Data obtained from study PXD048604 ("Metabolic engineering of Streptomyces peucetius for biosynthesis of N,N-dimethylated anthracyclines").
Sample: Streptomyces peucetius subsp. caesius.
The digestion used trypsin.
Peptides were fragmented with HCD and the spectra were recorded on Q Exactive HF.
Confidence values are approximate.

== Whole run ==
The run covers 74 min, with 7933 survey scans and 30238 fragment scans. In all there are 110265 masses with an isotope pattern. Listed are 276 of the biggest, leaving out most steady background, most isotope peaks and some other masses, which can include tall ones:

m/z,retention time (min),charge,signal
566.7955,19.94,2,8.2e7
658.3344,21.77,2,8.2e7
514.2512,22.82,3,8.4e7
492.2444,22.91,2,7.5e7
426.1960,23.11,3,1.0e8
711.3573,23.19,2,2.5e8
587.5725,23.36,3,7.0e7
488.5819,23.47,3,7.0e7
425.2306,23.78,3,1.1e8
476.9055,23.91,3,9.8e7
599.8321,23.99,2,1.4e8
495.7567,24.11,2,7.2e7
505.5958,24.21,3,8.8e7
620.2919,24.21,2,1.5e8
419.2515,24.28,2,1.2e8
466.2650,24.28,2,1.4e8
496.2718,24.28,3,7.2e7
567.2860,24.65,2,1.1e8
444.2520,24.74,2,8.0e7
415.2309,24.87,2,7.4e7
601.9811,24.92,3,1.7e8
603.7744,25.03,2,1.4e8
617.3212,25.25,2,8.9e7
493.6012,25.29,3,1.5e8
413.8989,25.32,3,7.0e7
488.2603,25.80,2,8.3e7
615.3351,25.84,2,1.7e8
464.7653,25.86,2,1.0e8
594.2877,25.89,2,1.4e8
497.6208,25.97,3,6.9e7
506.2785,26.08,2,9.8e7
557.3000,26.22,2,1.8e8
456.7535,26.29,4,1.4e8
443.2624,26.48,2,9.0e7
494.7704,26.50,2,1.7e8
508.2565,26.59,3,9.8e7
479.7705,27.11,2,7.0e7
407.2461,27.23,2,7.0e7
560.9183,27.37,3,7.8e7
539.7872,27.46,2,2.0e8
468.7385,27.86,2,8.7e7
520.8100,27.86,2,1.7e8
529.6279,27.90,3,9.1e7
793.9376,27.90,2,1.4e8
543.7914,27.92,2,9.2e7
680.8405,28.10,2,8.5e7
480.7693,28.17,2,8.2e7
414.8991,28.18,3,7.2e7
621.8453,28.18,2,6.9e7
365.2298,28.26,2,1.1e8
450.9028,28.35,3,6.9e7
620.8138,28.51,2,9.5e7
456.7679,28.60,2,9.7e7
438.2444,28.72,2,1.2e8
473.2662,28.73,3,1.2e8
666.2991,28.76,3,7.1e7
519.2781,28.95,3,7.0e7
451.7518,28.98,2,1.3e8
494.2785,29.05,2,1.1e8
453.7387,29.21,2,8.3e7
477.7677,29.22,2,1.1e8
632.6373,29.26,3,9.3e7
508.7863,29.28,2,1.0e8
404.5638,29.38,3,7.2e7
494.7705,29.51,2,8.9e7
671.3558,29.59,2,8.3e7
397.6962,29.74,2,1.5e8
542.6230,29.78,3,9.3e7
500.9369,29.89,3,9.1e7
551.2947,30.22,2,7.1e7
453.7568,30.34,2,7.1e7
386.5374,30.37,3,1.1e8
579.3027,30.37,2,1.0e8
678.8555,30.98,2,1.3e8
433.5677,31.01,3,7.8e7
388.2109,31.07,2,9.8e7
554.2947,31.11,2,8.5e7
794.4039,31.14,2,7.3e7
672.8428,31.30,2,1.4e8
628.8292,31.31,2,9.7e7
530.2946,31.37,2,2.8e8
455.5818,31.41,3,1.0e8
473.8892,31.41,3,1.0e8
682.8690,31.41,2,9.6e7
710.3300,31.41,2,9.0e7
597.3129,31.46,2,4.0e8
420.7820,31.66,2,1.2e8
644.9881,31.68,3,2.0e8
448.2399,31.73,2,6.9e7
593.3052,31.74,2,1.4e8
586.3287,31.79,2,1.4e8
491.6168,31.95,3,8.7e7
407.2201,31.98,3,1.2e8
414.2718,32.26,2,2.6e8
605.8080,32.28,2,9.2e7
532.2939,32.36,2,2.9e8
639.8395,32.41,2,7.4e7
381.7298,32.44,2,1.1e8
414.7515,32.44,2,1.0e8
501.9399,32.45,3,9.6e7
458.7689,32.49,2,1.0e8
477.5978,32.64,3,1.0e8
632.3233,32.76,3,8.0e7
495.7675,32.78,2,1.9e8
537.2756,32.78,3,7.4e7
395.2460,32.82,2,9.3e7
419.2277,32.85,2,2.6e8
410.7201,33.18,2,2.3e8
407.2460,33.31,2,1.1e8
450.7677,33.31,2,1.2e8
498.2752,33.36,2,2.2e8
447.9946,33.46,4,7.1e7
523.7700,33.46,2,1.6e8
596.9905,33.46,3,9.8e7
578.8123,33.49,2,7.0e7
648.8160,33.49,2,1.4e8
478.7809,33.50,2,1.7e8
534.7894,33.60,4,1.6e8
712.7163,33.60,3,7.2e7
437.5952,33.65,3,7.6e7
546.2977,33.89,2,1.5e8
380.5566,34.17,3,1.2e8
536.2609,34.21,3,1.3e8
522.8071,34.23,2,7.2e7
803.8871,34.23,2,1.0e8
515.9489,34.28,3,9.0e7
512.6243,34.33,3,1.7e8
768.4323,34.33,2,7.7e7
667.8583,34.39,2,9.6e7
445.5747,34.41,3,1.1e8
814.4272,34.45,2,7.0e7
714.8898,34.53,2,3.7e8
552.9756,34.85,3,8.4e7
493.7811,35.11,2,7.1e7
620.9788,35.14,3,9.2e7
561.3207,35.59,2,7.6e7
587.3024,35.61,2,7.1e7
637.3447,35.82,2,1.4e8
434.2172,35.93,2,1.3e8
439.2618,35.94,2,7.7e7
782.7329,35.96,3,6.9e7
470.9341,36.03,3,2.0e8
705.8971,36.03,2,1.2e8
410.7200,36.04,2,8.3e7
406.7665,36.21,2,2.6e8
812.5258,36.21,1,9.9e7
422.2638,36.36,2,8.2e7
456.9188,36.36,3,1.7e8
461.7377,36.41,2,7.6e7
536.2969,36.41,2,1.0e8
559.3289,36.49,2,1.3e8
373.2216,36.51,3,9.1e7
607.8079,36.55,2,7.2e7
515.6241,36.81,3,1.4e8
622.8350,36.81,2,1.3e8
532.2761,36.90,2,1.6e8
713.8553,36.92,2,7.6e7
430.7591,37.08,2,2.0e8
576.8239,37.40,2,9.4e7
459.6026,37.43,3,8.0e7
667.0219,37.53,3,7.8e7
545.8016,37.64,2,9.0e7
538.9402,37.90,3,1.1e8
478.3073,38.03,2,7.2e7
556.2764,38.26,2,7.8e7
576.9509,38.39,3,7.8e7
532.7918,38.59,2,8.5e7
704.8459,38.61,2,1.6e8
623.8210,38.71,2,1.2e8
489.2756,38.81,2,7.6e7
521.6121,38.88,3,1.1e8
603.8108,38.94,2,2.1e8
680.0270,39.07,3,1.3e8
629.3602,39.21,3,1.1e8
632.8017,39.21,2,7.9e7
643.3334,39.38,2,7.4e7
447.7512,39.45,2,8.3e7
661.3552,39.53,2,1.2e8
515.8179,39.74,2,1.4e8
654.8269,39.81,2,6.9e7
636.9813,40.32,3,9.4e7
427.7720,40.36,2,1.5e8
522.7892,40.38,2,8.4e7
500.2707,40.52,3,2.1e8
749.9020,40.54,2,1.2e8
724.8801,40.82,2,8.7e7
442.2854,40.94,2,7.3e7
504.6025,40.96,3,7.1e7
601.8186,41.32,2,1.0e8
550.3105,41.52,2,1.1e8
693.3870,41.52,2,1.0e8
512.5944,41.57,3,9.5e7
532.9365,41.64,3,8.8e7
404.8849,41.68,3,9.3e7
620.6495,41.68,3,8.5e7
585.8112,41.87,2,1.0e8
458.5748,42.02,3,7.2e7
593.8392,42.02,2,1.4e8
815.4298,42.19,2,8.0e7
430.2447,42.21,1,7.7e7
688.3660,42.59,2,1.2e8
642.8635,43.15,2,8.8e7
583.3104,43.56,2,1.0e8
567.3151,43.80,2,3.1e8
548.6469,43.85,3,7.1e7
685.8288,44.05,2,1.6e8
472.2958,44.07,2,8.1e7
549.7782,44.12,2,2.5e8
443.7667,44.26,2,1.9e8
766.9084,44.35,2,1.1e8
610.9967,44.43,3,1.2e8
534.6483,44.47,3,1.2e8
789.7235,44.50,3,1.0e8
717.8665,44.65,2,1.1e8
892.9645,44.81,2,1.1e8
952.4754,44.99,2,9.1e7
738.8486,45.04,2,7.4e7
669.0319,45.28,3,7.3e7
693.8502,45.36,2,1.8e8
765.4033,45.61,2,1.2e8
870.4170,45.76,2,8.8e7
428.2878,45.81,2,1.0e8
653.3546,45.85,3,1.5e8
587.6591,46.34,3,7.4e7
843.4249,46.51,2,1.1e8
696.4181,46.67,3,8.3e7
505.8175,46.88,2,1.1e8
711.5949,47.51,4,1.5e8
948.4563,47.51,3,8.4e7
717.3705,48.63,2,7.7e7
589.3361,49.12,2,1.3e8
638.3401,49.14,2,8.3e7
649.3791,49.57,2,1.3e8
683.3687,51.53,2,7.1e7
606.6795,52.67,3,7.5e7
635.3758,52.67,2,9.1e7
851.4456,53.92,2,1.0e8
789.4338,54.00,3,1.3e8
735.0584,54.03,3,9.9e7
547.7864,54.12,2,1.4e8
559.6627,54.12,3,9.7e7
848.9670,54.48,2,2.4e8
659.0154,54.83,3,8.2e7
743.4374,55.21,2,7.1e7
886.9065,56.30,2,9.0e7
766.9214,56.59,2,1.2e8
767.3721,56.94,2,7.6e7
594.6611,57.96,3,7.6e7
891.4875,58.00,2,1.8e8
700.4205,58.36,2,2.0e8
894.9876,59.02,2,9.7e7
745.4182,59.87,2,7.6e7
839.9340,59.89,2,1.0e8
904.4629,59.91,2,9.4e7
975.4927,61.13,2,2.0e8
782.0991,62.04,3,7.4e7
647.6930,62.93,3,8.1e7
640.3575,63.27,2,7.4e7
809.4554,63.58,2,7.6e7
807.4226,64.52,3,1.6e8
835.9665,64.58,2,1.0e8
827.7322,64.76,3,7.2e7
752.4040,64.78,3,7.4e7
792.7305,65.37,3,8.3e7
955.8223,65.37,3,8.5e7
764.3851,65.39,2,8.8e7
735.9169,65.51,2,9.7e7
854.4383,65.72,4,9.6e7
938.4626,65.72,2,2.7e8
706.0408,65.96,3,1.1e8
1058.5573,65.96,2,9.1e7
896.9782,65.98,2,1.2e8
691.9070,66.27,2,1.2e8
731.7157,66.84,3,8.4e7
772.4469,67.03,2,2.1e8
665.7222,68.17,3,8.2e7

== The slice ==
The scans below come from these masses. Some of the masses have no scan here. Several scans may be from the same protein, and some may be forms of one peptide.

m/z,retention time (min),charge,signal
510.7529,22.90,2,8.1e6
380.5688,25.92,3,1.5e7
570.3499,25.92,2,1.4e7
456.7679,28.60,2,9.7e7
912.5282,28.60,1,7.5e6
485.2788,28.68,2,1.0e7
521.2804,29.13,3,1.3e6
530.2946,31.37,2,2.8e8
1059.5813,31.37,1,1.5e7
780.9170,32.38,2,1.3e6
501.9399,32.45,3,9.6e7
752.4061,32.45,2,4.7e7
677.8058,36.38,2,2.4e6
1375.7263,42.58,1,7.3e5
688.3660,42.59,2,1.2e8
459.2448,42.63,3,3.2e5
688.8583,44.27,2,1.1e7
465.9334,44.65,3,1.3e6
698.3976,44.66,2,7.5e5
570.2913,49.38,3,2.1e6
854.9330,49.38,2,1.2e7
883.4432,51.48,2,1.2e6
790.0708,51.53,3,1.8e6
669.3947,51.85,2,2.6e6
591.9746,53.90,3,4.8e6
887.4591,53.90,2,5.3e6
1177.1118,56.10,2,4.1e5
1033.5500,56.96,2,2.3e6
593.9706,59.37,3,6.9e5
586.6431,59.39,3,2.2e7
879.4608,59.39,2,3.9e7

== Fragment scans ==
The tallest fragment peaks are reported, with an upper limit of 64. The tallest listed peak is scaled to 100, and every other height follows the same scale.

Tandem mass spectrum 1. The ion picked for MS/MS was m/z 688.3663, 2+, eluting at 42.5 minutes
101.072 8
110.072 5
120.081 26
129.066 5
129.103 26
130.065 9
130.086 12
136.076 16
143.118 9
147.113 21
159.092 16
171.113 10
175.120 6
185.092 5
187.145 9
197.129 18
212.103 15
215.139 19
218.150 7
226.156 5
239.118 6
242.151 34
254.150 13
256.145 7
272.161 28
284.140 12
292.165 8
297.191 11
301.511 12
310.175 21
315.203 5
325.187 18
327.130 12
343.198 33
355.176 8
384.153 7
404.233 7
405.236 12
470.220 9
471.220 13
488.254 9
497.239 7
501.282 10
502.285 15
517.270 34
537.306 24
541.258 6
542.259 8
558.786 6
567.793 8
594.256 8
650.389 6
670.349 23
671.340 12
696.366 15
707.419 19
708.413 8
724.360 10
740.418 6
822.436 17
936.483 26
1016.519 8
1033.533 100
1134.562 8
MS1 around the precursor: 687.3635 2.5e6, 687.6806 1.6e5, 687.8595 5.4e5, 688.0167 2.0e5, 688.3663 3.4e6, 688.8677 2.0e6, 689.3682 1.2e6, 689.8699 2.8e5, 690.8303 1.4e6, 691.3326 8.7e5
Rank 1: AGLTPNDGLGGIYK
Confidence in the match: confident
Labelled peaks: 101.072 a2; 129.066 b2; 129.103 y1-H2O; 130.086 y1-NH3; 136.076 imm. Y; 143.118 int GL-CO; 147.113 y1; 171.113 int GL; 187.145 int LT-CO; 197.129 int LT-H2O; 212.103 int PN; 215.139 int LT; 242.151 b3; 254.150 int GLT-H2O; 272.161 int GLT; 292.165 y2-H2O; 310.175 y2; 315.203 a4; 325.187 b4-H2O; 327.130 int PND; 343.198 b4; 384.153 int PNDG; 497.239 int PNDGL; 517.270 y10++; 537.306 y5; 558.786 y11-H2O++; 567.793 y11++; 650.389 y6; 822.436 y8; 936.483 y9; 1033.533 y10

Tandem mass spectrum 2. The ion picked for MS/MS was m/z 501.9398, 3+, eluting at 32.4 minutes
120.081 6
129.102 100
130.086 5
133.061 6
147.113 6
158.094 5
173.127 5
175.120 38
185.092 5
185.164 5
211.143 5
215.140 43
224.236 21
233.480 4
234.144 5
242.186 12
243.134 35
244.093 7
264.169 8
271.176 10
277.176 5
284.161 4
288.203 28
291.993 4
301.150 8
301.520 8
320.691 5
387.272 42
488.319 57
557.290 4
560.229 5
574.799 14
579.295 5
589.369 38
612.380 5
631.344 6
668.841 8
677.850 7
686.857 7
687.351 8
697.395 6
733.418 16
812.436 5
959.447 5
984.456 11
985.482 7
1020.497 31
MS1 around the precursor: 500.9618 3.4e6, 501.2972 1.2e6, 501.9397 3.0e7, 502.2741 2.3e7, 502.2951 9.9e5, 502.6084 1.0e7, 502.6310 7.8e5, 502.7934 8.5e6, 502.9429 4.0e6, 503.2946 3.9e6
Rank 1: IELKGDDGSTTVLR
Confidence in the match: confident
Labelled peaks: 158.094 y1-NH3; 175.120 y1; 215.140 a2; 234.144 b4-NH3++; 242.186 int LK; 243.134 b2; 271.176 b5++; 288.203 y2; 301.150 int KGD; 387.272 y3; 488.319 y4; 574.799 y11++; 589.369 y5; 631.344 y12++; 686.857 y13-H2O++; 687.351 y13-NH3++; 733.418 y7; 1020.497 y10

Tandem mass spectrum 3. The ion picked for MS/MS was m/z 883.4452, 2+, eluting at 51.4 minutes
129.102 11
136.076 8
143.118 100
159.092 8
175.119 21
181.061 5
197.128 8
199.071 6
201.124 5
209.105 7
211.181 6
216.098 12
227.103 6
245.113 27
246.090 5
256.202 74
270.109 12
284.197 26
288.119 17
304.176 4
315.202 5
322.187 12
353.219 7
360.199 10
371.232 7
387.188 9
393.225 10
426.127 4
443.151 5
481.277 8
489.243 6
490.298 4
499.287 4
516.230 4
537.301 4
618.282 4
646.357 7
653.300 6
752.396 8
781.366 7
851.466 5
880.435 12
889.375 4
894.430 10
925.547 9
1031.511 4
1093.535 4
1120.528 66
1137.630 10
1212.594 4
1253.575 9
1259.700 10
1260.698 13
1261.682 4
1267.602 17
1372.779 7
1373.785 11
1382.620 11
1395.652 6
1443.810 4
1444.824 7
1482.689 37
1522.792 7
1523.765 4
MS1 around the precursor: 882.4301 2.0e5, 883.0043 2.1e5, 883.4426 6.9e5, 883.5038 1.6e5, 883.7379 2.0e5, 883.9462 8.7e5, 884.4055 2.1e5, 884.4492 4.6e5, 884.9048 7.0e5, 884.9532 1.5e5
Rank 1: [Carbamidomethyl]-IISQFPEYLEEGQR
Confidence in the match: possible
Labelled peaks: 136.076 imm. Y; 143.118 a1; 175.119 y1; 201.124 int IS; 216.098 int SQ; 227.103 int PE; 256.202 a2; 284.197 b2; 353.219 b3-H2O; 360.199 y3; 371.232 b3; 481.277 b4-H2O; 489.243 y4; 499.287 b4; 618.282 y5; 646.357 b5; 894.430 y7; 1120.528 y9; 1267.602 y10; 1395.652 y11; 1482.689 y12

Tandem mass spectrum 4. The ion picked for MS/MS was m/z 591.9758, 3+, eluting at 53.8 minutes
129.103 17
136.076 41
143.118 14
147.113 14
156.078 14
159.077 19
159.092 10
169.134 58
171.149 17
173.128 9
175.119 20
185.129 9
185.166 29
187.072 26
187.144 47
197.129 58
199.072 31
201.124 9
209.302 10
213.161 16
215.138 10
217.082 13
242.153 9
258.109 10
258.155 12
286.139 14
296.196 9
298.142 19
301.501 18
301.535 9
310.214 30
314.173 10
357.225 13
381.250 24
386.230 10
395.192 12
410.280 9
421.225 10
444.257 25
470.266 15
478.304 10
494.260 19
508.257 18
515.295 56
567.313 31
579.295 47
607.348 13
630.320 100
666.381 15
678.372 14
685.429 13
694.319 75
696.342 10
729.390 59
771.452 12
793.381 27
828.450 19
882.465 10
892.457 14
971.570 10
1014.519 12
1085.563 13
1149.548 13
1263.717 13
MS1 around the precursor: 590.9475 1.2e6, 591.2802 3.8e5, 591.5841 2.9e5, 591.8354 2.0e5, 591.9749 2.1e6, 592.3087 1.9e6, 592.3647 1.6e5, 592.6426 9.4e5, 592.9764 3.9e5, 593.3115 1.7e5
Rank 1: ESVPVLAGEVVDASVM[Oxidation]R
Confidence in the match: confident
Labelled peaks: 175.119 y1; 199.072 b2-H2O; 217.082 b2; 258.109 int AGE; 258.155 y2-CH4SO; 286.139 int GEV; 296.196 int VPV; 298.142 b3-H2O; 310.214 int PVL; 314.173 int VVD; 357.225 y3-CH4SO; 381.250 int PVLA; 395.192 b4-H2O; 421.225 y3; 444.257 y4-CH4SO; 494.260 b5-H2O; 508.257 y4; 515.295 y5-CH4SO; 567.313 int PVLAGE; 579.295 y5; 607.348 b6-H2O; 630.320 y6-CH4SO; 678.372 b7-H2O; 694.319 y6; 729.390 y7-CH4SO; 793.381 y7; 882.465 b9; 892.457 y8; 1014.519 y10-CH4SO; 1085.563 y11-CH4SO; 1149.548 y11

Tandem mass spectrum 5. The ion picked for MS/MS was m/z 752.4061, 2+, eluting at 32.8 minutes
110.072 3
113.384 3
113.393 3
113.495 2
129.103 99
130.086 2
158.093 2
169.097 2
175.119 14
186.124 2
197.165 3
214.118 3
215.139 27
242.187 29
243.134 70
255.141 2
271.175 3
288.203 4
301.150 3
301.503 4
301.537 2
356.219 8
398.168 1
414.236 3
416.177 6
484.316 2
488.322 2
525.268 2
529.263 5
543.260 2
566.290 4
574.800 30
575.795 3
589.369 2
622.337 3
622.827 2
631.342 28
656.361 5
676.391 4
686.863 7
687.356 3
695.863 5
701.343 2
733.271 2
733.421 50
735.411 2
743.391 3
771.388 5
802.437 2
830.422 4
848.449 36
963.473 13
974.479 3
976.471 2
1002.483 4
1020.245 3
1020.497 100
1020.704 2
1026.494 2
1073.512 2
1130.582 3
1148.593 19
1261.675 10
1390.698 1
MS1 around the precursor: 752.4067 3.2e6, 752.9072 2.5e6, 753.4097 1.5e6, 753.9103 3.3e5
The same neutral mass as scan 2, in a different charge state and at about the same time. The peaks in common include that scan's y1, y2, y4, y5, y7, y10, y11++ and y12++.
Rank 1: IELKGDDGSTTVLR
Confidence in the match: confident
Labelled peaks: 158.093 y1-NH3; 175.119 y1; 186.124 int KG; 215.139 a2; 242.187 int LK; 243.134 b2; 271.175 y2-NH3; 288.203 y2; 301.150 int KGD; 356.219 b3; 414.236 int LKGD; 416.177 int KGDD; 484.316 b4; 488.322 y4; 566.290 y11-NH3++; 574.800 y11++; 589.369 y5; 622.337 y12-H2O++; 622.827 y12-NH3++; 631.342 y12++; 656.361 b6; 686.863 y13-H2O++; 687.356 y13-NH3++; 695.863 y13++; 733.421 y7; 743.391 a7; 771.388 b7; 848.449 y8; 963.473 y9; 1002.483 y10-H2O; 1020.497 y10; 1130.582 y11-H2O; 1148.593 y11; 1261.675 y12

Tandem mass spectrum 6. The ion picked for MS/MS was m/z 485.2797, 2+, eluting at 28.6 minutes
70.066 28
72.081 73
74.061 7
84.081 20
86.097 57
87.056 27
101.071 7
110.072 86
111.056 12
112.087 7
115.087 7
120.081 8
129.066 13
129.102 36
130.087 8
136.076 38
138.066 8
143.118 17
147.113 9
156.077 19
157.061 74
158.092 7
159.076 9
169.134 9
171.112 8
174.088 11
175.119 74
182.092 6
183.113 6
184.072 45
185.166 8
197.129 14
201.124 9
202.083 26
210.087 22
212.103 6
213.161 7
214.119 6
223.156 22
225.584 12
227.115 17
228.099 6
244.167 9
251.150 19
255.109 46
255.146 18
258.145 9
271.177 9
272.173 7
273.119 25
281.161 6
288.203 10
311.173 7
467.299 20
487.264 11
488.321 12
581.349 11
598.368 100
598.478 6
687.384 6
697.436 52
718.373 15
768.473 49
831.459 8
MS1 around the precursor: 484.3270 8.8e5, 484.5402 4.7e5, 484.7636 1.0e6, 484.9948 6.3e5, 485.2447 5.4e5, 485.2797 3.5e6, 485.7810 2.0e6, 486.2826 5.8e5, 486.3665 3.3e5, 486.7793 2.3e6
Rank 1: [Carbamidomethyl]-GSAVNPVLR
Confidence in the match: likely
Labelled peaks: 70.066 imm. P; 72.081 imm. V; 86.097 imm. L/I; 87.056 a1; 112.087 imm. R-NH3; 143.118 int AV-CO; 158.092 y1-NH3; 159.076 int SA; 169.134 int PV-CO; 171.112 int AV; 174.088 a2; 175.119 y1; 184.072 b2-H2O; 185.166 int VL-CO; 197.129 int PV; 202.083 b2; 212.103 int NP; 213.161 int VL; 214.119 int VN; 255.109 b3-H2O; 258.145 int SAV; 271.177 y2-NH3; 273.119 b3; 288.203 y2; 311.173 int VNP; 467.299 y4-NH3; 598.368 y5; 697.436 y6; 768.473 y7

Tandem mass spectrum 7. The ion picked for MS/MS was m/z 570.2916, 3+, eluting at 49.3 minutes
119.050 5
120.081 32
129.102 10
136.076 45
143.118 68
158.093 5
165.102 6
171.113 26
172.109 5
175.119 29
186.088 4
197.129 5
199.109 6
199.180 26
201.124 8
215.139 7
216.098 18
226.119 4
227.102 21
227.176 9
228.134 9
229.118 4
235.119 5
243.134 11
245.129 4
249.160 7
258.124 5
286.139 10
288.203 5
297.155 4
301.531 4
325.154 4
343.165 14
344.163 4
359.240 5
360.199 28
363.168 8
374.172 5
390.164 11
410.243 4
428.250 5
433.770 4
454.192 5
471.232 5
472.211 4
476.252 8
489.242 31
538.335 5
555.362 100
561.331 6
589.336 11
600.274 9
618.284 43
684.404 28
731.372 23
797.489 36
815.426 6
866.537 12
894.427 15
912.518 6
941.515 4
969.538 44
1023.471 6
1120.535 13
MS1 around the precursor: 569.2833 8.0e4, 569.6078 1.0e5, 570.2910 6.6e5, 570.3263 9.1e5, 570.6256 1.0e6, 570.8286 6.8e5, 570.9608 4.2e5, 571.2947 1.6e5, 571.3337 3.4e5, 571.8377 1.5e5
Rank 1: IISQFPEYLEEGQR
Confidence in the match: confident
Labelled peaks: 120.081 imm. F; 136.076 imm. Y; 158.093 y1-NH3; 175.119 y1; 199.180 a2; 227.176 b2; 245.129 y4++; 360.199 y3; 363.168 int SQF; 374.172 int FPE; 390.164 int PEY; 471.232 y4-H2O; 472.211 y4-NH3; 476.252 int ISQF; 489.242 y4; 589.336 b5; 600.274 y5-H2O; 618.284 y5; 731.372 y6; 815.426 b7; 894.427 y7; 1023.471 y8; 1120.535 y9

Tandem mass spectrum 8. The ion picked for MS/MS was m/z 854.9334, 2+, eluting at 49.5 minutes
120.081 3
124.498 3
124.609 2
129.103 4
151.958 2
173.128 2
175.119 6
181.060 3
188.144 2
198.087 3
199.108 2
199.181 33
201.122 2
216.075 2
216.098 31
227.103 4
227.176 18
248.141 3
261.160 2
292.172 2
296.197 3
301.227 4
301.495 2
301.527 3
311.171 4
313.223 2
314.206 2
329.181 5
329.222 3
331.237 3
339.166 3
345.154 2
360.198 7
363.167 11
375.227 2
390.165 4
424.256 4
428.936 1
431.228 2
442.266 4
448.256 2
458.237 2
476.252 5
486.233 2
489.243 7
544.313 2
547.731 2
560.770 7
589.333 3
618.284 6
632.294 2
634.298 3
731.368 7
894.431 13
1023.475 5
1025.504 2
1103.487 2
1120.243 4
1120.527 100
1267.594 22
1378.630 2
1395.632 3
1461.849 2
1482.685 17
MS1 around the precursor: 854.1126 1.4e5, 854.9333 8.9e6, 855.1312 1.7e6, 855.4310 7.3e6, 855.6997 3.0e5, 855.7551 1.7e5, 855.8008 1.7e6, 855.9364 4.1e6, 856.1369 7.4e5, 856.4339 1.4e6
Same neutral mass as scan 7, in a different charge state and at about the same time. The peaks in common include scan 7's y1, y3, y4, y5, y6, y7, y8 and y9.
Rank 1: IISQFPEYLEEGQR
Confidence in the match: confident
Labelled peaks: 120.081 imm. F; 173.128 int IS-CO; 175.119 y1; 198.087 int SQ-H2O; 199.108 int PE-CO; 199.181 a2; 201.122 int IS; 216.098 int SQ; 227.103 int PE; 227.176 b2; 296.197 b3-H2O; 311.171 int ISQ-H2O; 314.206 b3; 329.181 int ISQ; 345.154 int SQF-H2O; 360.198 y3; 363.167 int SQF; 390.165 int PEY; 424.256 b4-H2O; 442.266 b4; 476.252 int ISQF; 489.243 y4; 560.770 y9++; 589.333 b5; 618.284 y5; 632.294 int PEYLE; 634.298 y10++; 731.368 y6; 894.431 y7; 1023.475 y8; 1120.527 y9; 1267.594 y10; 1378.630 y11-NH3; 1482.685 y12

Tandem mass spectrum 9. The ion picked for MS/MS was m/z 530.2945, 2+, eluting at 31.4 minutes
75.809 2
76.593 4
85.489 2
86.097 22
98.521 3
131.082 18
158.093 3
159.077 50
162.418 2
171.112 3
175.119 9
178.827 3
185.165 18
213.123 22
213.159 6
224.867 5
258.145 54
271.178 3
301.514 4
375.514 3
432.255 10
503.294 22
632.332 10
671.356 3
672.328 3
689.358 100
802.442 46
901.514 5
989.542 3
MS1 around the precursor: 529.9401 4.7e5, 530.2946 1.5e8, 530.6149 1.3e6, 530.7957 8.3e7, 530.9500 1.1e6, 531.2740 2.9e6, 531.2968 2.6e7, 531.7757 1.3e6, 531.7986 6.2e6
Rank 1: SAVIGEAGSLR
Confidence in the match: confident
Labelled peaks: 86.097 imm. L/I; 131.082 a2; 158.093 y1-NH3; 159.077 b2; 171.112 int AV; 175.119 y1; 185.165 int VI-CO; 213.159 int VI; 258.145 b3; 271.178 y2-NH3; 432.255 y4; 503.294 y5; 632.332 y6; 672.328 y7-NH3; 689.358 y7; 802.442 y8; 901.514 y9

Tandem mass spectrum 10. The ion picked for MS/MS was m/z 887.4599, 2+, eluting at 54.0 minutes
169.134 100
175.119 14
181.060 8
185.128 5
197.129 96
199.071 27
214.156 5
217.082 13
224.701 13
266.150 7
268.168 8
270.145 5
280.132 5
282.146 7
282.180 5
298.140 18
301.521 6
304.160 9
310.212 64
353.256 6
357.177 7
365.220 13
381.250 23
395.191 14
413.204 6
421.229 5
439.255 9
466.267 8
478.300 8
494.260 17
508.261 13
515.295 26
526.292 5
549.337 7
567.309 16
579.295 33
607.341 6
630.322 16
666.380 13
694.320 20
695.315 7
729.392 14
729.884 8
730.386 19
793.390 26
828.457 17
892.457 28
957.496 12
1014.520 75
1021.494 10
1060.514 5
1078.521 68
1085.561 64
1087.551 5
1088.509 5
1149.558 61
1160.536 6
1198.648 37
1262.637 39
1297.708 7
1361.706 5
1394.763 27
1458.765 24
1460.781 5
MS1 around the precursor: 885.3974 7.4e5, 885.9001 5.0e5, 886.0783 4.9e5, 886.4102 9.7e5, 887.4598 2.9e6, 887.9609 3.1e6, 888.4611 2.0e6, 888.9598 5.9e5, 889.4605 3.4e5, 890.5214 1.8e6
Same neutral mass as scan 4, in a different charge state and at about the same time. Shared peaks include that scan's y1, y3, y4, y5, y6, y7, y8 and y11.
Rank 1: ESVPVLAGEVVDASVM[Oxidation]R
Confidence in the match: confident
Labelled peaks: 175.119 y1; 199.071 b2-H2O; 217.082 b2; 298.140 b3-H2O; 310.212 int PVL; 357.177 int AGEV; 381.250 int PVLA; 395.191 b4-H2O; 413.204 b4; 421.229 y3; 494.260 b5-H2O; 508.261 y4; 515.295 y5-CH4SO; 579.295 y5; 607.341 b6-H2O; 630.322 y6-CH4SO; 694.320 y6; 729.392 y7-CH4SO; 729.884 y14++; 793.390 y7; 828.457 y8-CH4SO; 892.457 y8; 957.496 y9-CH4SO; 1014.520 y10-CH4SO; 1021.494 y9; 1060.514 y10-H2O; 1078.521 y10; 1085.561 y11-CH4SO; 1149.558 y11; 1198.648 y12-CH4SO; 1262.637 y12; 1297.708 y13-CH4SO; 1361.706 y13; 1394.763 y14-CH4SO; 1458.765 y14

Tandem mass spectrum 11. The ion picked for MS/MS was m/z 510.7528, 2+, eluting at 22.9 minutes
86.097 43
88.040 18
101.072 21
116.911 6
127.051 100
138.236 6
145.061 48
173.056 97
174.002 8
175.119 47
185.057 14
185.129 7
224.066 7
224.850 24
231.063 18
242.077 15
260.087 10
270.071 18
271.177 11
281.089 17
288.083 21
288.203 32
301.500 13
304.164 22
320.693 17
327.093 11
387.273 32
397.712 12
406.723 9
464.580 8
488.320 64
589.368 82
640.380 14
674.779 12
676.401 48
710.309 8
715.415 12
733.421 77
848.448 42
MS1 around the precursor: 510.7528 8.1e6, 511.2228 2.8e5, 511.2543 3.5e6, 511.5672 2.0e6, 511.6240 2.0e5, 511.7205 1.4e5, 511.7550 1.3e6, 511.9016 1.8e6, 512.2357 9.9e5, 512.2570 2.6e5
Compared with scan 2, the neutral mass is about 483.31 Da lighter. The peaks in common include that scan's y1, y2, y3, y4, y5 and y7.
Rank 1: GDDGSTTVLR
Confidence in the match: confident
Labelled peaks: 86.097 imm. L/I; 88.040 imm. D; 145.061 a2; 173.056 b2; 175.119 y1; 231.063 int DD; 260.087 a3; 270.071 b3-H2O; 271.177 y2-NH3; 288.083 b3; 288.203 y2; 327.093 b4-H2O; 387.273 y3; 488.320 y4; 589.368 y5; 676.401 y6; 715.415 y7-H2O; 733.421 y7; 848.448 y8

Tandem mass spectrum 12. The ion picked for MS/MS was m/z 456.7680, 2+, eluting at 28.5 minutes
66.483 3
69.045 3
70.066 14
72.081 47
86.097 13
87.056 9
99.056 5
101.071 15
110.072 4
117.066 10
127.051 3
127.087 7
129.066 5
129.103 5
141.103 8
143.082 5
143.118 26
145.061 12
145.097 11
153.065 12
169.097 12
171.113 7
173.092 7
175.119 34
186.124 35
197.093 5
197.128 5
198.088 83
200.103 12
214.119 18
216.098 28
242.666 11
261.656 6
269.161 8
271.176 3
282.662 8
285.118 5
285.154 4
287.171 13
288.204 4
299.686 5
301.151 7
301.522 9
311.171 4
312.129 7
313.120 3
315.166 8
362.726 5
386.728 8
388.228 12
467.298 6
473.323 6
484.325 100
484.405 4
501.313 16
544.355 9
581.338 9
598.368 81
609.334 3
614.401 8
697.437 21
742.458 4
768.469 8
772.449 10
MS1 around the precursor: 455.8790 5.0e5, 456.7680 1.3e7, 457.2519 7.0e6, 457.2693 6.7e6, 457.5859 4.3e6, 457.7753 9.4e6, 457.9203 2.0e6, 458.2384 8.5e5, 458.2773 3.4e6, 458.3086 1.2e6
Rank 1: GSAVNPVLR
Confidence in the match: confident
Labelled peaks: 70.066 imm. P; 72.081 imm. V; 86.097 imm. L/I; 87.056 imm. N; 117.066 a2; 127.051 b2-H2O; 143.118 int AV-CO; 145.061 b2; 171.113 int AV; 175.119 y1; 186.124 int VN-CO; 197.128 int PV; 198.088 b3-H2O; 214.119 int VN; 216.098 b3; 242.666 y4++; 271.176 y2-NH3; 285.154 int AVN; 287.171 a4; 288.204 y2; 299.686 y5++; 311.171 int VNP; 315.166 b4; 467.298 y4-NH3; 484.325 y4; 581.338 y5-NH3; 598.368 y5; 697.437 y6; 768.469 y7

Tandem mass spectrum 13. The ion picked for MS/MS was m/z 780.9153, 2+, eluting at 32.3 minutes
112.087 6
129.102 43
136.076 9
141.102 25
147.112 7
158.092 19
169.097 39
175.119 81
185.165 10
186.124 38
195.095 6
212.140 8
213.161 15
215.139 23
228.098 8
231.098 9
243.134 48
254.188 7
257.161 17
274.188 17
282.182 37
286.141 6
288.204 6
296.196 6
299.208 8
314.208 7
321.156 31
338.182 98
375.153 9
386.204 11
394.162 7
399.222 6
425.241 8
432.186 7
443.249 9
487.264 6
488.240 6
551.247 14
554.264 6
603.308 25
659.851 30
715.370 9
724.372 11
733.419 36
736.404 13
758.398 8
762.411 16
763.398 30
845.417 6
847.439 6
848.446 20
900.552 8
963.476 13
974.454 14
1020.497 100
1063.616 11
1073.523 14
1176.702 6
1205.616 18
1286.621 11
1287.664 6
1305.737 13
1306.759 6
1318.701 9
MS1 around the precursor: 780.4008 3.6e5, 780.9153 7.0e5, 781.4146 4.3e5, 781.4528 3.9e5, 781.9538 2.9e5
Against scan 5, the neutral mass is about 57.02 Da heavier. The peaks in common include scan 5's b2, y1, y2, y7, y8, y9 and y10. Moved by the same mass, divided by the ion's charge: scan 5's y11 to 1205.616, y11++ to 603.308, y12 to 1318.701, y12++ to 659.851, y13++ to 724.372.
Rank 1: IELK[Carbamidomethyl]GDDGSTTVLR
Confidence in the match: likely
Labelled peaks: 112.087 imm. R-NH3; 158.092 y1-NH3; 175.119 y1; 215.139 a2; 243.134 b2; 288.204 y2; 296.196 int TVL-H2O; 314.208 int TVL; 603.308 y11++; 659.851 y12++; 715.370 y13-H2O++; 724.372 y13++; 733.419 y7; 848.446 y8; 963.476 y9; 1020.497 y10; 1073.523 b10; 1205.616 y11; 1318.701 y12

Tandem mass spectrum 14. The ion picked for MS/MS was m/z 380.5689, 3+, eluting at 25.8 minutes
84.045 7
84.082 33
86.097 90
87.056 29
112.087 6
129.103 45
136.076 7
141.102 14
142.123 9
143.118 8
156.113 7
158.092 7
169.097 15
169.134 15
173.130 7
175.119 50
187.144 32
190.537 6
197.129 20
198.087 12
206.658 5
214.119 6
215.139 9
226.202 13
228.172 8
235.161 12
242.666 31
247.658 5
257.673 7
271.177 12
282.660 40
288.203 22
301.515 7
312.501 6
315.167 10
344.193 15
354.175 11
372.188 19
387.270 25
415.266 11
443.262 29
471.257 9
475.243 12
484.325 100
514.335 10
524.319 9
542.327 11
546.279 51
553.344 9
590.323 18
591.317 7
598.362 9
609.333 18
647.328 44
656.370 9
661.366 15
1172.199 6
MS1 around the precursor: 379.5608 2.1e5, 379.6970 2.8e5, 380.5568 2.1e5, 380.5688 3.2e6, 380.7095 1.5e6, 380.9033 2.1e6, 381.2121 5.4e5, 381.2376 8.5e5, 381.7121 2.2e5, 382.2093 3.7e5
Against scan 12, this peptide measures about 227.16 Da heavier. Recurring here: that scan's y1, y2, y4, y4++ and y5. Shifted by that mass: scan 12's b3 to 443.262 (b5 here), b4 to 542.327 (b6 here).
Rank 1: VKGSAVNPVLR
Confidence in the match: confident
Labelled peaks: 84.082 imm. K-NH3; 86.097 imm. L/I; 87.056 imm. N; 112.087 imm. R-NH3; 158.092 y1-NH3; 175.119 y1; 228.172 b2; 242.666 y4++; 271.177 y2-NH3; 288.203 y2; 315.167 int GSAV; 344.193 int KGSA; 372.188 int SAVN; 387.270 y3; 415.266 a5; 443.262 b5; 484.325 y4; 514.335 a6; 524.319 b6-H2O; 542.327 b6; 598.362 y5; 656.370 b7

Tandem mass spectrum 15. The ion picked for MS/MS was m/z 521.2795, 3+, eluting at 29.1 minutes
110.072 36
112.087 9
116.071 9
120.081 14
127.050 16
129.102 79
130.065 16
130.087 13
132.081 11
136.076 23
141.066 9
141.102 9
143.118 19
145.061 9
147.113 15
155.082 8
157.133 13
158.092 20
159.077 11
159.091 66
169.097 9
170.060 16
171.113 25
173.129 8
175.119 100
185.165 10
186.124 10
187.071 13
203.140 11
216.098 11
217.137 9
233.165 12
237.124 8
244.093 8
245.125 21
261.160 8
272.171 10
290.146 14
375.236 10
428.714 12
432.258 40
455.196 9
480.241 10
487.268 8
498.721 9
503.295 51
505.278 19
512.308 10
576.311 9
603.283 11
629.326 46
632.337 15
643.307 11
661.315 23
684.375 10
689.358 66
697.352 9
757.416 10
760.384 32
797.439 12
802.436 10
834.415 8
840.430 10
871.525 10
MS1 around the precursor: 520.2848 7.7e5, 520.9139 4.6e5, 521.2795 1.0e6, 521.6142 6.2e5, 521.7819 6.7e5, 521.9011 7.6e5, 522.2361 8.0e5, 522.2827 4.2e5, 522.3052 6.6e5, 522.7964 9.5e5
Relative to scan 9, this peptide measures about 502.24 Da heavier. Recurring here: scan 9's y1, y4, y5, y6, y7 and y8. Moved by the same mass: scan 9's b2 to 661.315 (b6 here), b3 to 760.384 (b7 here).
Rank 1: [Carbamidomethyl]-STEKSAVIGEAGSLR
Confidence in the match: likely
Close rivals: STEK[Carbamidomethyl]SAVIGEAGSLR [unlikely]
Too few site-determining ions to place the modification firmly.
Labelled peaks for the first candidate: 112.087 imm. R-NH3; 145.061 b1; 158.092 y1-NH3; 175.119 y1; 216.098 int AGS; 375.236 y3; 432.258 y4; 503.295 y5; 632.337 y6; 643.307 b6-H2O; 661.315 b6; 689.358 y7; 760.384 b7; 802.436 y8

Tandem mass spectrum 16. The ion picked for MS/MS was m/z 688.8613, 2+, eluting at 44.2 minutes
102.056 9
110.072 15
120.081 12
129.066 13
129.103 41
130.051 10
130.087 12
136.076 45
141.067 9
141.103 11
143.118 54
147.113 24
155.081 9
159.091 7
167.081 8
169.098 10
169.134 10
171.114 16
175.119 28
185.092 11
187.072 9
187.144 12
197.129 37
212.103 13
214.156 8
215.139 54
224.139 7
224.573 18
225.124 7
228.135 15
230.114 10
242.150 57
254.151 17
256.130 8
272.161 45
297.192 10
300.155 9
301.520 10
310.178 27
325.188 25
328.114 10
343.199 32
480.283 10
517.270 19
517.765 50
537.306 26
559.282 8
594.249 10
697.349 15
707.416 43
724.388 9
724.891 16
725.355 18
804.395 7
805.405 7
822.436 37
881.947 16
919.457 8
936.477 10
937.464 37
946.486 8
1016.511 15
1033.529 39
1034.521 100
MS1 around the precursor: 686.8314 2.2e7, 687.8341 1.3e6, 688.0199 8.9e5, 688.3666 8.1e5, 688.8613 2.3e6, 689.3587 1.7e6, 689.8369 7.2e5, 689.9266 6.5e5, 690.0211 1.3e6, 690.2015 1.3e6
Relative to scan 1, the neutral mass is about 0.99 Da heavier. The peaks in common include that scan's b2, b3, b4, y1, y2, y5 and y8. Shifted by that mass, divided by the ion's charge: that scan's y9 to 937.464, y10 to 1034.521, y10++ to 517.765.
Rank 1: AGLTPN[Deamidated]DGLGGIYK
Confidence in the match: probable
Close rivals: AGLTPNDGLGGIYK at M+1 [unlikely]
Either deamidation, or the instrument picked a heavier isotope.
Labelled peaks for the first candidate: 129.066 b2; 129.103 y1-H2O; 130.087 y1-NH3; 136.076 imm. Y; 143.118 int GL-CO; 147.113 y1; 171.114 int GL; 187.144 int LT-CO; 197.129 int LT-H2O; 214.156 a3; 215.139 int LT; 224.139 b3-H2O; 228.135 int GLG; 242.150 b3; 254.151 int GLT-H2O; 272.161 int GLT; 310.178 y2; 325.188 b4-H2O; 328.114 int PN[Deamidated]D; 343.199 b4; 480.283 y4; 517.765 y10++; 537.306 y5; 559.282 y11-H2O++; 707.416 y7; 805.405 y8-NH3; 822.436 y8; 919.457 y9-H2O; 937.464 y9; 1016.511 y10-H2O; 1034.521 y10

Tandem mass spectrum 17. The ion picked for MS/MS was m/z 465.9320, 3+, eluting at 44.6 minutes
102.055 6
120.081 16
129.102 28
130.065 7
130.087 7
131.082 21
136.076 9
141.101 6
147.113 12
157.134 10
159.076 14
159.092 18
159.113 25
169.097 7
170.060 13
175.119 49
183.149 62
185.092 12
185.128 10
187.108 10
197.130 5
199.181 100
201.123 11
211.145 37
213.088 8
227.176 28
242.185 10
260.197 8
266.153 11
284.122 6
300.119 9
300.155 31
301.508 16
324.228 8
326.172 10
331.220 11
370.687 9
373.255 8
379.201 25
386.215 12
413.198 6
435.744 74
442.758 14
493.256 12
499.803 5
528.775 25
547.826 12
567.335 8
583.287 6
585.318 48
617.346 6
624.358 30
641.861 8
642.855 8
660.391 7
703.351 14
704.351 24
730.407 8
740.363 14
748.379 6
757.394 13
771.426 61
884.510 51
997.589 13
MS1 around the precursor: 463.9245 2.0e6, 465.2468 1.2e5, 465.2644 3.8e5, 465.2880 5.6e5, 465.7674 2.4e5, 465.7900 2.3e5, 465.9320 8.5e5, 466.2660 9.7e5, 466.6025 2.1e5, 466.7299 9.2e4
Rank 1: VSDPIIFGH[Carbamidomethyl]VVR
Confidence in the match: probable
Labelled peaks: 120.081 imm. F; 159.113 a2; 169.097 b2-H2O; 175.119 y1; 187.108 b2; 284.122 b3-H2O; 300.119 int SDP; 324.228 int PII; 326.172 int DPI; 373.255 y3; 386.215 y6++; 442.758 y7++; 547.826 y9++; 567.335 y4; 624.358 y5; 771.426 y6; 884.510 y7; 997.589 y8

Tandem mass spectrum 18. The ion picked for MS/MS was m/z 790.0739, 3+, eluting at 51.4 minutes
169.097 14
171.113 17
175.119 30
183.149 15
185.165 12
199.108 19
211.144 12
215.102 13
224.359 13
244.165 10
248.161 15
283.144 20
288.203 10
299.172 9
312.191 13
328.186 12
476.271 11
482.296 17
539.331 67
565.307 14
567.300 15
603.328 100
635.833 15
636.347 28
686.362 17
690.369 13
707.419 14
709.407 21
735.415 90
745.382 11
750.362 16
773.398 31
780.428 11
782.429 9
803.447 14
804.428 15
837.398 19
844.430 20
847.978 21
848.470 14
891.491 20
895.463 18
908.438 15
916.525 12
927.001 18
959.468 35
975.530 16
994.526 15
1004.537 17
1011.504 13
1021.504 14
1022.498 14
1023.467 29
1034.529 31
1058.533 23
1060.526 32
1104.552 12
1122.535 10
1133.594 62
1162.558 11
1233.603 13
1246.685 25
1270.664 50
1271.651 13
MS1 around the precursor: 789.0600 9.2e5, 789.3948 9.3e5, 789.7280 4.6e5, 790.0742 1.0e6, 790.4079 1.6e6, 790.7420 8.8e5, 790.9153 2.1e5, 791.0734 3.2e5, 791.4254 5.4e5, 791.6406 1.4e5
Rank 1: GITNLHVPSDVIVDASM[Oxidation]PAM[Oxidation]IR
Confidence in the match: confident
Labelled peaks: 171.113 b2; 175.119 y1; 244.165 a3; 288.203 y2; 328.186 int DVI; 539.331 y5-CH4SO; 567.300 b11++; 603.328 y5; 636.347 b6; 686.362 y6-CH4SO; 707.419 a7; 735.415 b7; 750.362 y6; 773.398 y7-CH4SO; 837.398 y7; 844.430 y8-CH4SO; 908.438 y8; 959.468 y9-CH4SO; 1023.467 y9; 1034.529 b10; 1058.533 y10-CH4SO; 1122.535 y10; 1133.594 b11; 1246.685 b12

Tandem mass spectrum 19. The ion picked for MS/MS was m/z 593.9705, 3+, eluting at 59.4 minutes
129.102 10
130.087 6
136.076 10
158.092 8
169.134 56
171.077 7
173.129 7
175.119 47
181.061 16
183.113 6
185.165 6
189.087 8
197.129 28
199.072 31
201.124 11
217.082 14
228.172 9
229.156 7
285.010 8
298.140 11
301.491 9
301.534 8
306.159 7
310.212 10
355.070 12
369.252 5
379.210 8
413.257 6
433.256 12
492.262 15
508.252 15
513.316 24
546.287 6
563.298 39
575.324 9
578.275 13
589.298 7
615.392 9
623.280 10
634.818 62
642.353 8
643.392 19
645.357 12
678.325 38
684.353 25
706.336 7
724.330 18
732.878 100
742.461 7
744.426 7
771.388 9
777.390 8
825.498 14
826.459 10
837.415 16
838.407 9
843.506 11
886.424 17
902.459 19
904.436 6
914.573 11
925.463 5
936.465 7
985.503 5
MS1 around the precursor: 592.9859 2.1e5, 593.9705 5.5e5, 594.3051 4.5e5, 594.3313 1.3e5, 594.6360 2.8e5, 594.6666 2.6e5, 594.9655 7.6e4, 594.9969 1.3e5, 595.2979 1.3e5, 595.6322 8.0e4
Compared with scan 10, this peptide measures about 5.98 Da heavier. Recurring here: scan 10's b2 and y1. Shifted by that mass, divided by the ion's charge: that scan's y14++ to 732.878.
Rank 1: ESVPVLAGEVVDASVMR with a sodium ion in place of a proton (+21.982 Da) (unlocalised)
Confidence in the match: probable
Labelled peaks: 158.092 y1-NH3; 169.134 int VP-CO; 175.119 y1; 189.087 a2; 197.129 int VP; 199.072 b2-H2O; 217.082 b2; 298.140 b3-H2O; 306.159 y2; 310.212 int PVL; 492.262 y4; 563.298 y5; 578.275 y11++; 589.298 int PVLAGE[Cation:Na]; 634.818 y12++; 678.325 y6; 684.353 y13++; 732.878 y14++; 777.390 y7; 886.424 b9-H2O; 904.436 b9; 985.503 b10-H2O

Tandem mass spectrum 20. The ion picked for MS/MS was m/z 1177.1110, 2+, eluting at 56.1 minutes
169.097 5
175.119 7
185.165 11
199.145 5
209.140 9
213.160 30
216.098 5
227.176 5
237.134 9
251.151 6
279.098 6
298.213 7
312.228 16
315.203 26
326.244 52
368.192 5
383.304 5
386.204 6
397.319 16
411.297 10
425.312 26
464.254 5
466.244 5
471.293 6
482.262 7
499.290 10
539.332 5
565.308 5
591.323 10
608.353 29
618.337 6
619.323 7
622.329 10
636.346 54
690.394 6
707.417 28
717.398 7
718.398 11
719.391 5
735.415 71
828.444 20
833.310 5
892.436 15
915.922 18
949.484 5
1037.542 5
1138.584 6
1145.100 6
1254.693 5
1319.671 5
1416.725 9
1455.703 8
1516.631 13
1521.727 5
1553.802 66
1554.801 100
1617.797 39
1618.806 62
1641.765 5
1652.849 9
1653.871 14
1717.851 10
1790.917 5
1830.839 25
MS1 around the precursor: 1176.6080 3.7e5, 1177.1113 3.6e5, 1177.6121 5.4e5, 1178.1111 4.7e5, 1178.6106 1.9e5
Rank 1: GITNLHVPSDVIVDASM[Oxidation]PAMIR at M+1
Confidence in the match: possible
Close rivals: GITNLHVPSDVIVDASMPAM[Oxidation]IR at M+1 [unlikely]
Too few site-determining ions to place the modification firmly.
Labelled peaks for the first candidate: 175.119 y1; 312.228 int VIV; 368.192 b4-H2O; 386.204 b4; 466.244 int TNLH; 471.293 a5; 482.262 b5-NH3; 499.290 b5; 608.353 a6; 618.337 b6-H2O; 619.323 b6-NH3; 636.346 b6; 707.417 a7; 735.415 b7; 828.444 y8-CH4SO; 892.436 y8; 1254.693 y12-CH4SO; 1553.802 y15-CH4SO; 1554.801 y15-CH4SO iso1; 1617.797 y15; 1618.806 y15 iso1

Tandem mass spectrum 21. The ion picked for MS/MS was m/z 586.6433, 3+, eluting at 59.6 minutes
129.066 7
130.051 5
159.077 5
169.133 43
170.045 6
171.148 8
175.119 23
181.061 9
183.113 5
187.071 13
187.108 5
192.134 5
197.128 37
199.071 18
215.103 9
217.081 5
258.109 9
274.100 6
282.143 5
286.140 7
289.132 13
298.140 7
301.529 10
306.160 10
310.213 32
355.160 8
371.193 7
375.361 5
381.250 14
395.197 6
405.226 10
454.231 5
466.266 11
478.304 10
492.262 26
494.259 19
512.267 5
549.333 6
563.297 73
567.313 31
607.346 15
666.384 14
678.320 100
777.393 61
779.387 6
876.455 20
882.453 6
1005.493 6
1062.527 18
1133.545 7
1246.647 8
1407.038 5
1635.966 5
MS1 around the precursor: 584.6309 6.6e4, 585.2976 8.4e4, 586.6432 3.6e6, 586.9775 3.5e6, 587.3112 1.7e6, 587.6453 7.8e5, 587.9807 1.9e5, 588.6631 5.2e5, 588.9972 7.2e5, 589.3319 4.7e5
Compared with scan 10, this peptide measures about 16.00 Da lighter. The peaks in common include that scan's b2 and y1. Shifted by that mass: scan 10's y3 to 405.226, y4 to 492.262, y5 to 563.297, y6 to 678.320, y7 to 777.393.
Rank 1: ESVPVLAGEVVDASVMR
Confidence in the match: confident
Labelled peaks: 129.066 int AG; 159.077 int AS; 169.133 int VP-CO; 175.119 y1; 187.071 int GE; 187.108 int SV; 197.128 int VP; 199.071 b2-H2O; 215.103 int VD; 217.081 b2; 258.109 int AGE; 274.100 int DAS; 286.140 int GEV; 289.132 y2-NH3; 298.140 b3-H2O; 306.160 y2; 310.213 int PVL; 371.193 int LAGE; 381.250 int PVLA; 395.197 b4-H2O; 405.226 y3; 492.262 y4; 494.259 b5-H2O; 512.267 b5; 563.297 y5; 567.313 int PVLAGE; 607.346 b6-H2O; 678.320 y6; 777.393 y7; 876.455 y8; 882.453 b9; 1005.493 y9; 1062.527 y10; 1133.545 y11; 1246.647 y12

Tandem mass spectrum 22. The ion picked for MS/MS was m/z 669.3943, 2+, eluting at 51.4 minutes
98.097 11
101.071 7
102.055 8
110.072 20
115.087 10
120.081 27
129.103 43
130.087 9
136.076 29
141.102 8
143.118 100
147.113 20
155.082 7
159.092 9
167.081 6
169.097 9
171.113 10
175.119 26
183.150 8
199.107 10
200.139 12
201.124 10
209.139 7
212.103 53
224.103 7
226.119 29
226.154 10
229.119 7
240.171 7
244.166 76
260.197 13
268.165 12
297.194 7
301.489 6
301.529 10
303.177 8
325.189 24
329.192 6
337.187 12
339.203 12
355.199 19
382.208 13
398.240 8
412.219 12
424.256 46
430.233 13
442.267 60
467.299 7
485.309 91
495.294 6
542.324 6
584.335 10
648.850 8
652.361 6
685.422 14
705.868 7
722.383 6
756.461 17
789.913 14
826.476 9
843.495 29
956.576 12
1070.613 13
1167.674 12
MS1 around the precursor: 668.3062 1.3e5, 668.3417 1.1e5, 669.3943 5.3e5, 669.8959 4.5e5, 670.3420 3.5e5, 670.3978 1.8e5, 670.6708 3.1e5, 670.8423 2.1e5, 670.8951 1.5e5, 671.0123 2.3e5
Rank 1: [Carbamidomethyl]-LPNISASIPQLK
Confidence in the match: probable
Labelled peaks: 101.071 imm. Q; 129.103 y1-H2O; 130.087 y1-NH3; 143.118 a1; 147.113 y1; 171.113 b1; 240.171 a2; 260.197 y2; 268.165 b2; 325.189 int PNI; 339.203 int IPQ; 382.208 b3; 412.219 int PNIS; 467.299 y4-H2O; 485.309 y4; 495.294 b4; 584.335 y11++; 685.422 y6; 722.383 b7-H2O; 756.461 y7; 843.495 y8; 956.576 y9; 1070.613 y10; 1167.674 y11

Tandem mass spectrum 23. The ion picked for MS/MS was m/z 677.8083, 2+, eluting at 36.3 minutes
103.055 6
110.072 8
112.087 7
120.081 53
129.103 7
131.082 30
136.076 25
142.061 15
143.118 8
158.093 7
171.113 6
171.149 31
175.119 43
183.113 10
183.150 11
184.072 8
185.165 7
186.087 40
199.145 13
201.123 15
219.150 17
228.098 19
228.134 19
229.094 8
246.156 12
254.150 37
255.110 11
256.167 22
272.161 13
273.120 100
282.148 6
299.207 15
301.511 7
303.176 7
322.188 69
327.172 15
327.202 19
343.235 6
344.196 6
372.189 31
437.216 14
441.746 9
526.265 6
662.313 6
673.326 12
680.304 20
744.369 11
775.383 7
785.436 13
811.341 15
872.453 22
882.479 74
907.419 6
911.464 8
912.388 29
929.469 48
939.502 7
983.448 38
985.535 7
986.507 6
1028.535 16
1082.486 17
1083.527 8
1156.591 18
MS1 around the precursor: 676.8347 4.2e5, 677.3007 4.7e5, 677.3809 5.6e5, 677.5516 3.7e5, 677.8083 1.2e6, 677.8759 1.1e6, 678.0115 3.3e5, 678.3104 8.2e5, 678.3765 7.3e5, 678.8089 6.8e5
Rank 1: [Carbamidomethyl]-TNVATMGADDFR
Confidence in the match: likely
Labelled peaks: 112.087 imm. R-NH3; 120.081 imm. F; 131.082 a1; 158.093 y1-NH3; 175.119 y1; 254.150 int VAT-H2O; 255.110 b2-H2O; 272.161 int VAT; 273.120 b2; 322.188 y2; 344.196 a3; 372.189 b3; 437.216 y3; 526.265 b5-H2O; 680.304 y6; 811.341 y7; 912.388 y8; 1082.486 y10

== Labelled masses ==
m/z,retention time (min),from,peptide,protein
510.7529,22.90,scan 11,GDDGSTTVLR,Isocitrate dehydrogenase [NADP] (A0ABY6I0M4)
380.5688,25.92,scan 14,VKGSAVNPVLR,Isocitrate dehydrogenase [NADP] (A0ABY6I0M4)
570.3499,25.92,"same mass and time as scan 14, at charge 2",VKGSAVNPVLR,Isocitrate dehydrogenase [NADP] (A0ABY6I0M4)
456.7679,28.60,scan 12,GSAVNPVLR,Isocitrate dehydrogenase [NADP] (A0ABY6I0M4)
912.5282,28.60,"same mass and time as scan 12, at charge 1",GSAVNPVLR,Isocitrate dehydrogenase [NADP] (A0ABY6I0M4)
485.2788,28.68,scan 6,[Carbamidomethyl]-GSAVNPVLR (uncertain),"Isocitrate dehydrogenase [NADP] (A0ABY6I0M4), if the peptide is right"
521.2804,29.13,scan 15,[Carbamidomethyl]-STEKSAVIGEAGSLR (site uncertain),Isocitrate dehydrogenase [NADP] (A0ABY6I0M4)
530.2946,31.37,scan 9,SAVIGEAGSLR,Isocitrate dehydrogenase [NADP] (A0ABY6I0M4)
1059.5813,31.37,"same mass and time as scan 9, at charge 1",SAVIGEAGSLR,Isocitrate dehydrogenase [NADP] (A0ABY6I0M4)
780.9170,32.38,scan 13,IELK[Carbamidomethyl]GDDGSTTVLR (uncertain),"Isocitrate dehydrogenase [NADP] (A0ABY6I0M4), if the peptide is right"
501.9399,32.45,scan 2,IELKGDDGSTTVLR,Isocitrate dehydrogenase [NADP] (A0ABY6I0M4)
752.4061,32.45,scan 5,IELKGDDGSTTVLR,Isocitrate dehydrogenase [NADP] (A0ABY6I0M4)
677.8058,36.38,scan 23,[Carbamidomethyl]-TNVATMGADDFR (uncertain),"Isocitrate dehydrogenase [NADP] (A0ABY6I0M4), if the peptide is right"
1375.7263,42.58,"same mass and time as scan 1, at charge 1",AGLTPNDGLGGIYK,Isocitrate dehydrogenase [NADP] (A0ABY6I0M4)
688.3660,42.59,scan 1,AGLTPNDGLGGIYK,Isocitrate dehydrogenase [NADP] (A0ABY6I0M4)
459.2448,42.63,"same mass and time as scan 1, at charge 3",AGLTPNDGLGGIYK,Isocitrate dehydrogenase [NADP] (A0ABY6I0M4)
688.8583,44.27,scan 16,AGLTPN[Deamidated]DGLGGIYK,Isocitrate dehydrogenase [NADP] (A0ABY6I0M4)
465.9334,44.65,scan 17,VSDPIIFGH[Carbamidomethyl]VVR,Isocitrate dehydrogenase [NADP] (A0ABY6I0M4)
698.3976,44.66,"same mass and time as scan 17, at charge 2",VSDPIIFGH[Carbamidomethyl]VVR,Isocitrate dehydrogenase [NADP] (A0ABY6I0M4)
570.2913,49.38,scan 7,IISQFPEYLEEGQR,Isocitrate dehydrogenase [NADP] (A0ABY6I0M4)
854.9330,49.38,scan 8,IISQFPEYLEEGQR,Isocitrate dehydrogenase [NADP] (A0ABY6I0M4)
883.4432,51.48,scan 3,[Carbamidomethyl]-IISQFPEYLEEGQR (uncertain),"Isocitrate dehydrogenase [NADP] (A0ABY6I0M4), if the peptide is right"
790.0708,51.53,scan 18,GITNLHVPSDVIVDASM[Oxidation]PAM[Oxidation]IR,Isocitrate dehydrogenase [NADP] (A0ABY6I0M4)
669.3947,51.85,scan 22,[Carbamidomethyl]-LPNISASIPQLK,Isocitrate dehydrogenase [NADP] (A0ABY6I0M4)
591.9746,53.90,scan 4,ESVPVLAGEVVDASVM[Oxidation]R,Isocitrate dehydrogenase [NADP] (A0ABY6I0M4)
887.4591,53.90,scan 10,ESVPVLAGEVVDASVM[Oxidation]R,Isocitrate dehydrogenase [NADP] (A0ABY6I0M4)
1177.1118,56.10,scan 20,GITNLHVPSDVIVDASM[Oxidation]PAMIR at M+1 (site uncertain),Isocitrate dehydrogenase [NADP] (A0ABY6I0M4)
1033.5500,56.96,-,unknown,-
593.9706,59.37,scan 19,ESVPVLAGEVVDASVMR + a sodium ion in place of a proton (+21.982 Da) (site open),Isocitrate dehydrogenase [NADP] (A0ABY6I0M4)
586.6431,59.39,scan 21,ESVPVLAGEVVDASVMR,Isocitrate dehydrogenase [NADP] (A0ABY6I0M4)
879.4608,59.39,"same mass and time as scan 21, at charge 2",ESVPVLAGEVVDASVMR,Isocitrate dehydrogenase [NADP] (A0ABY6I0M4)

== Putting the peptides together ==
- Scans 1, 2, 4, 5, 7, 8, 9, 10, 11, 12, 14, 15, 16, 17, 18, 19, 20, 21 and 22: 12 peptides of Isocitrate dehydrogenase [NADP] (OGH68_02870, A0ABY6I0M4). These scans cover residues 48-61, 83-94, 129-139, 183-228, 261-272, 289-302 and 335-356 of its 739 residues. Scans 3, 6, 13 and 23 may belong here too.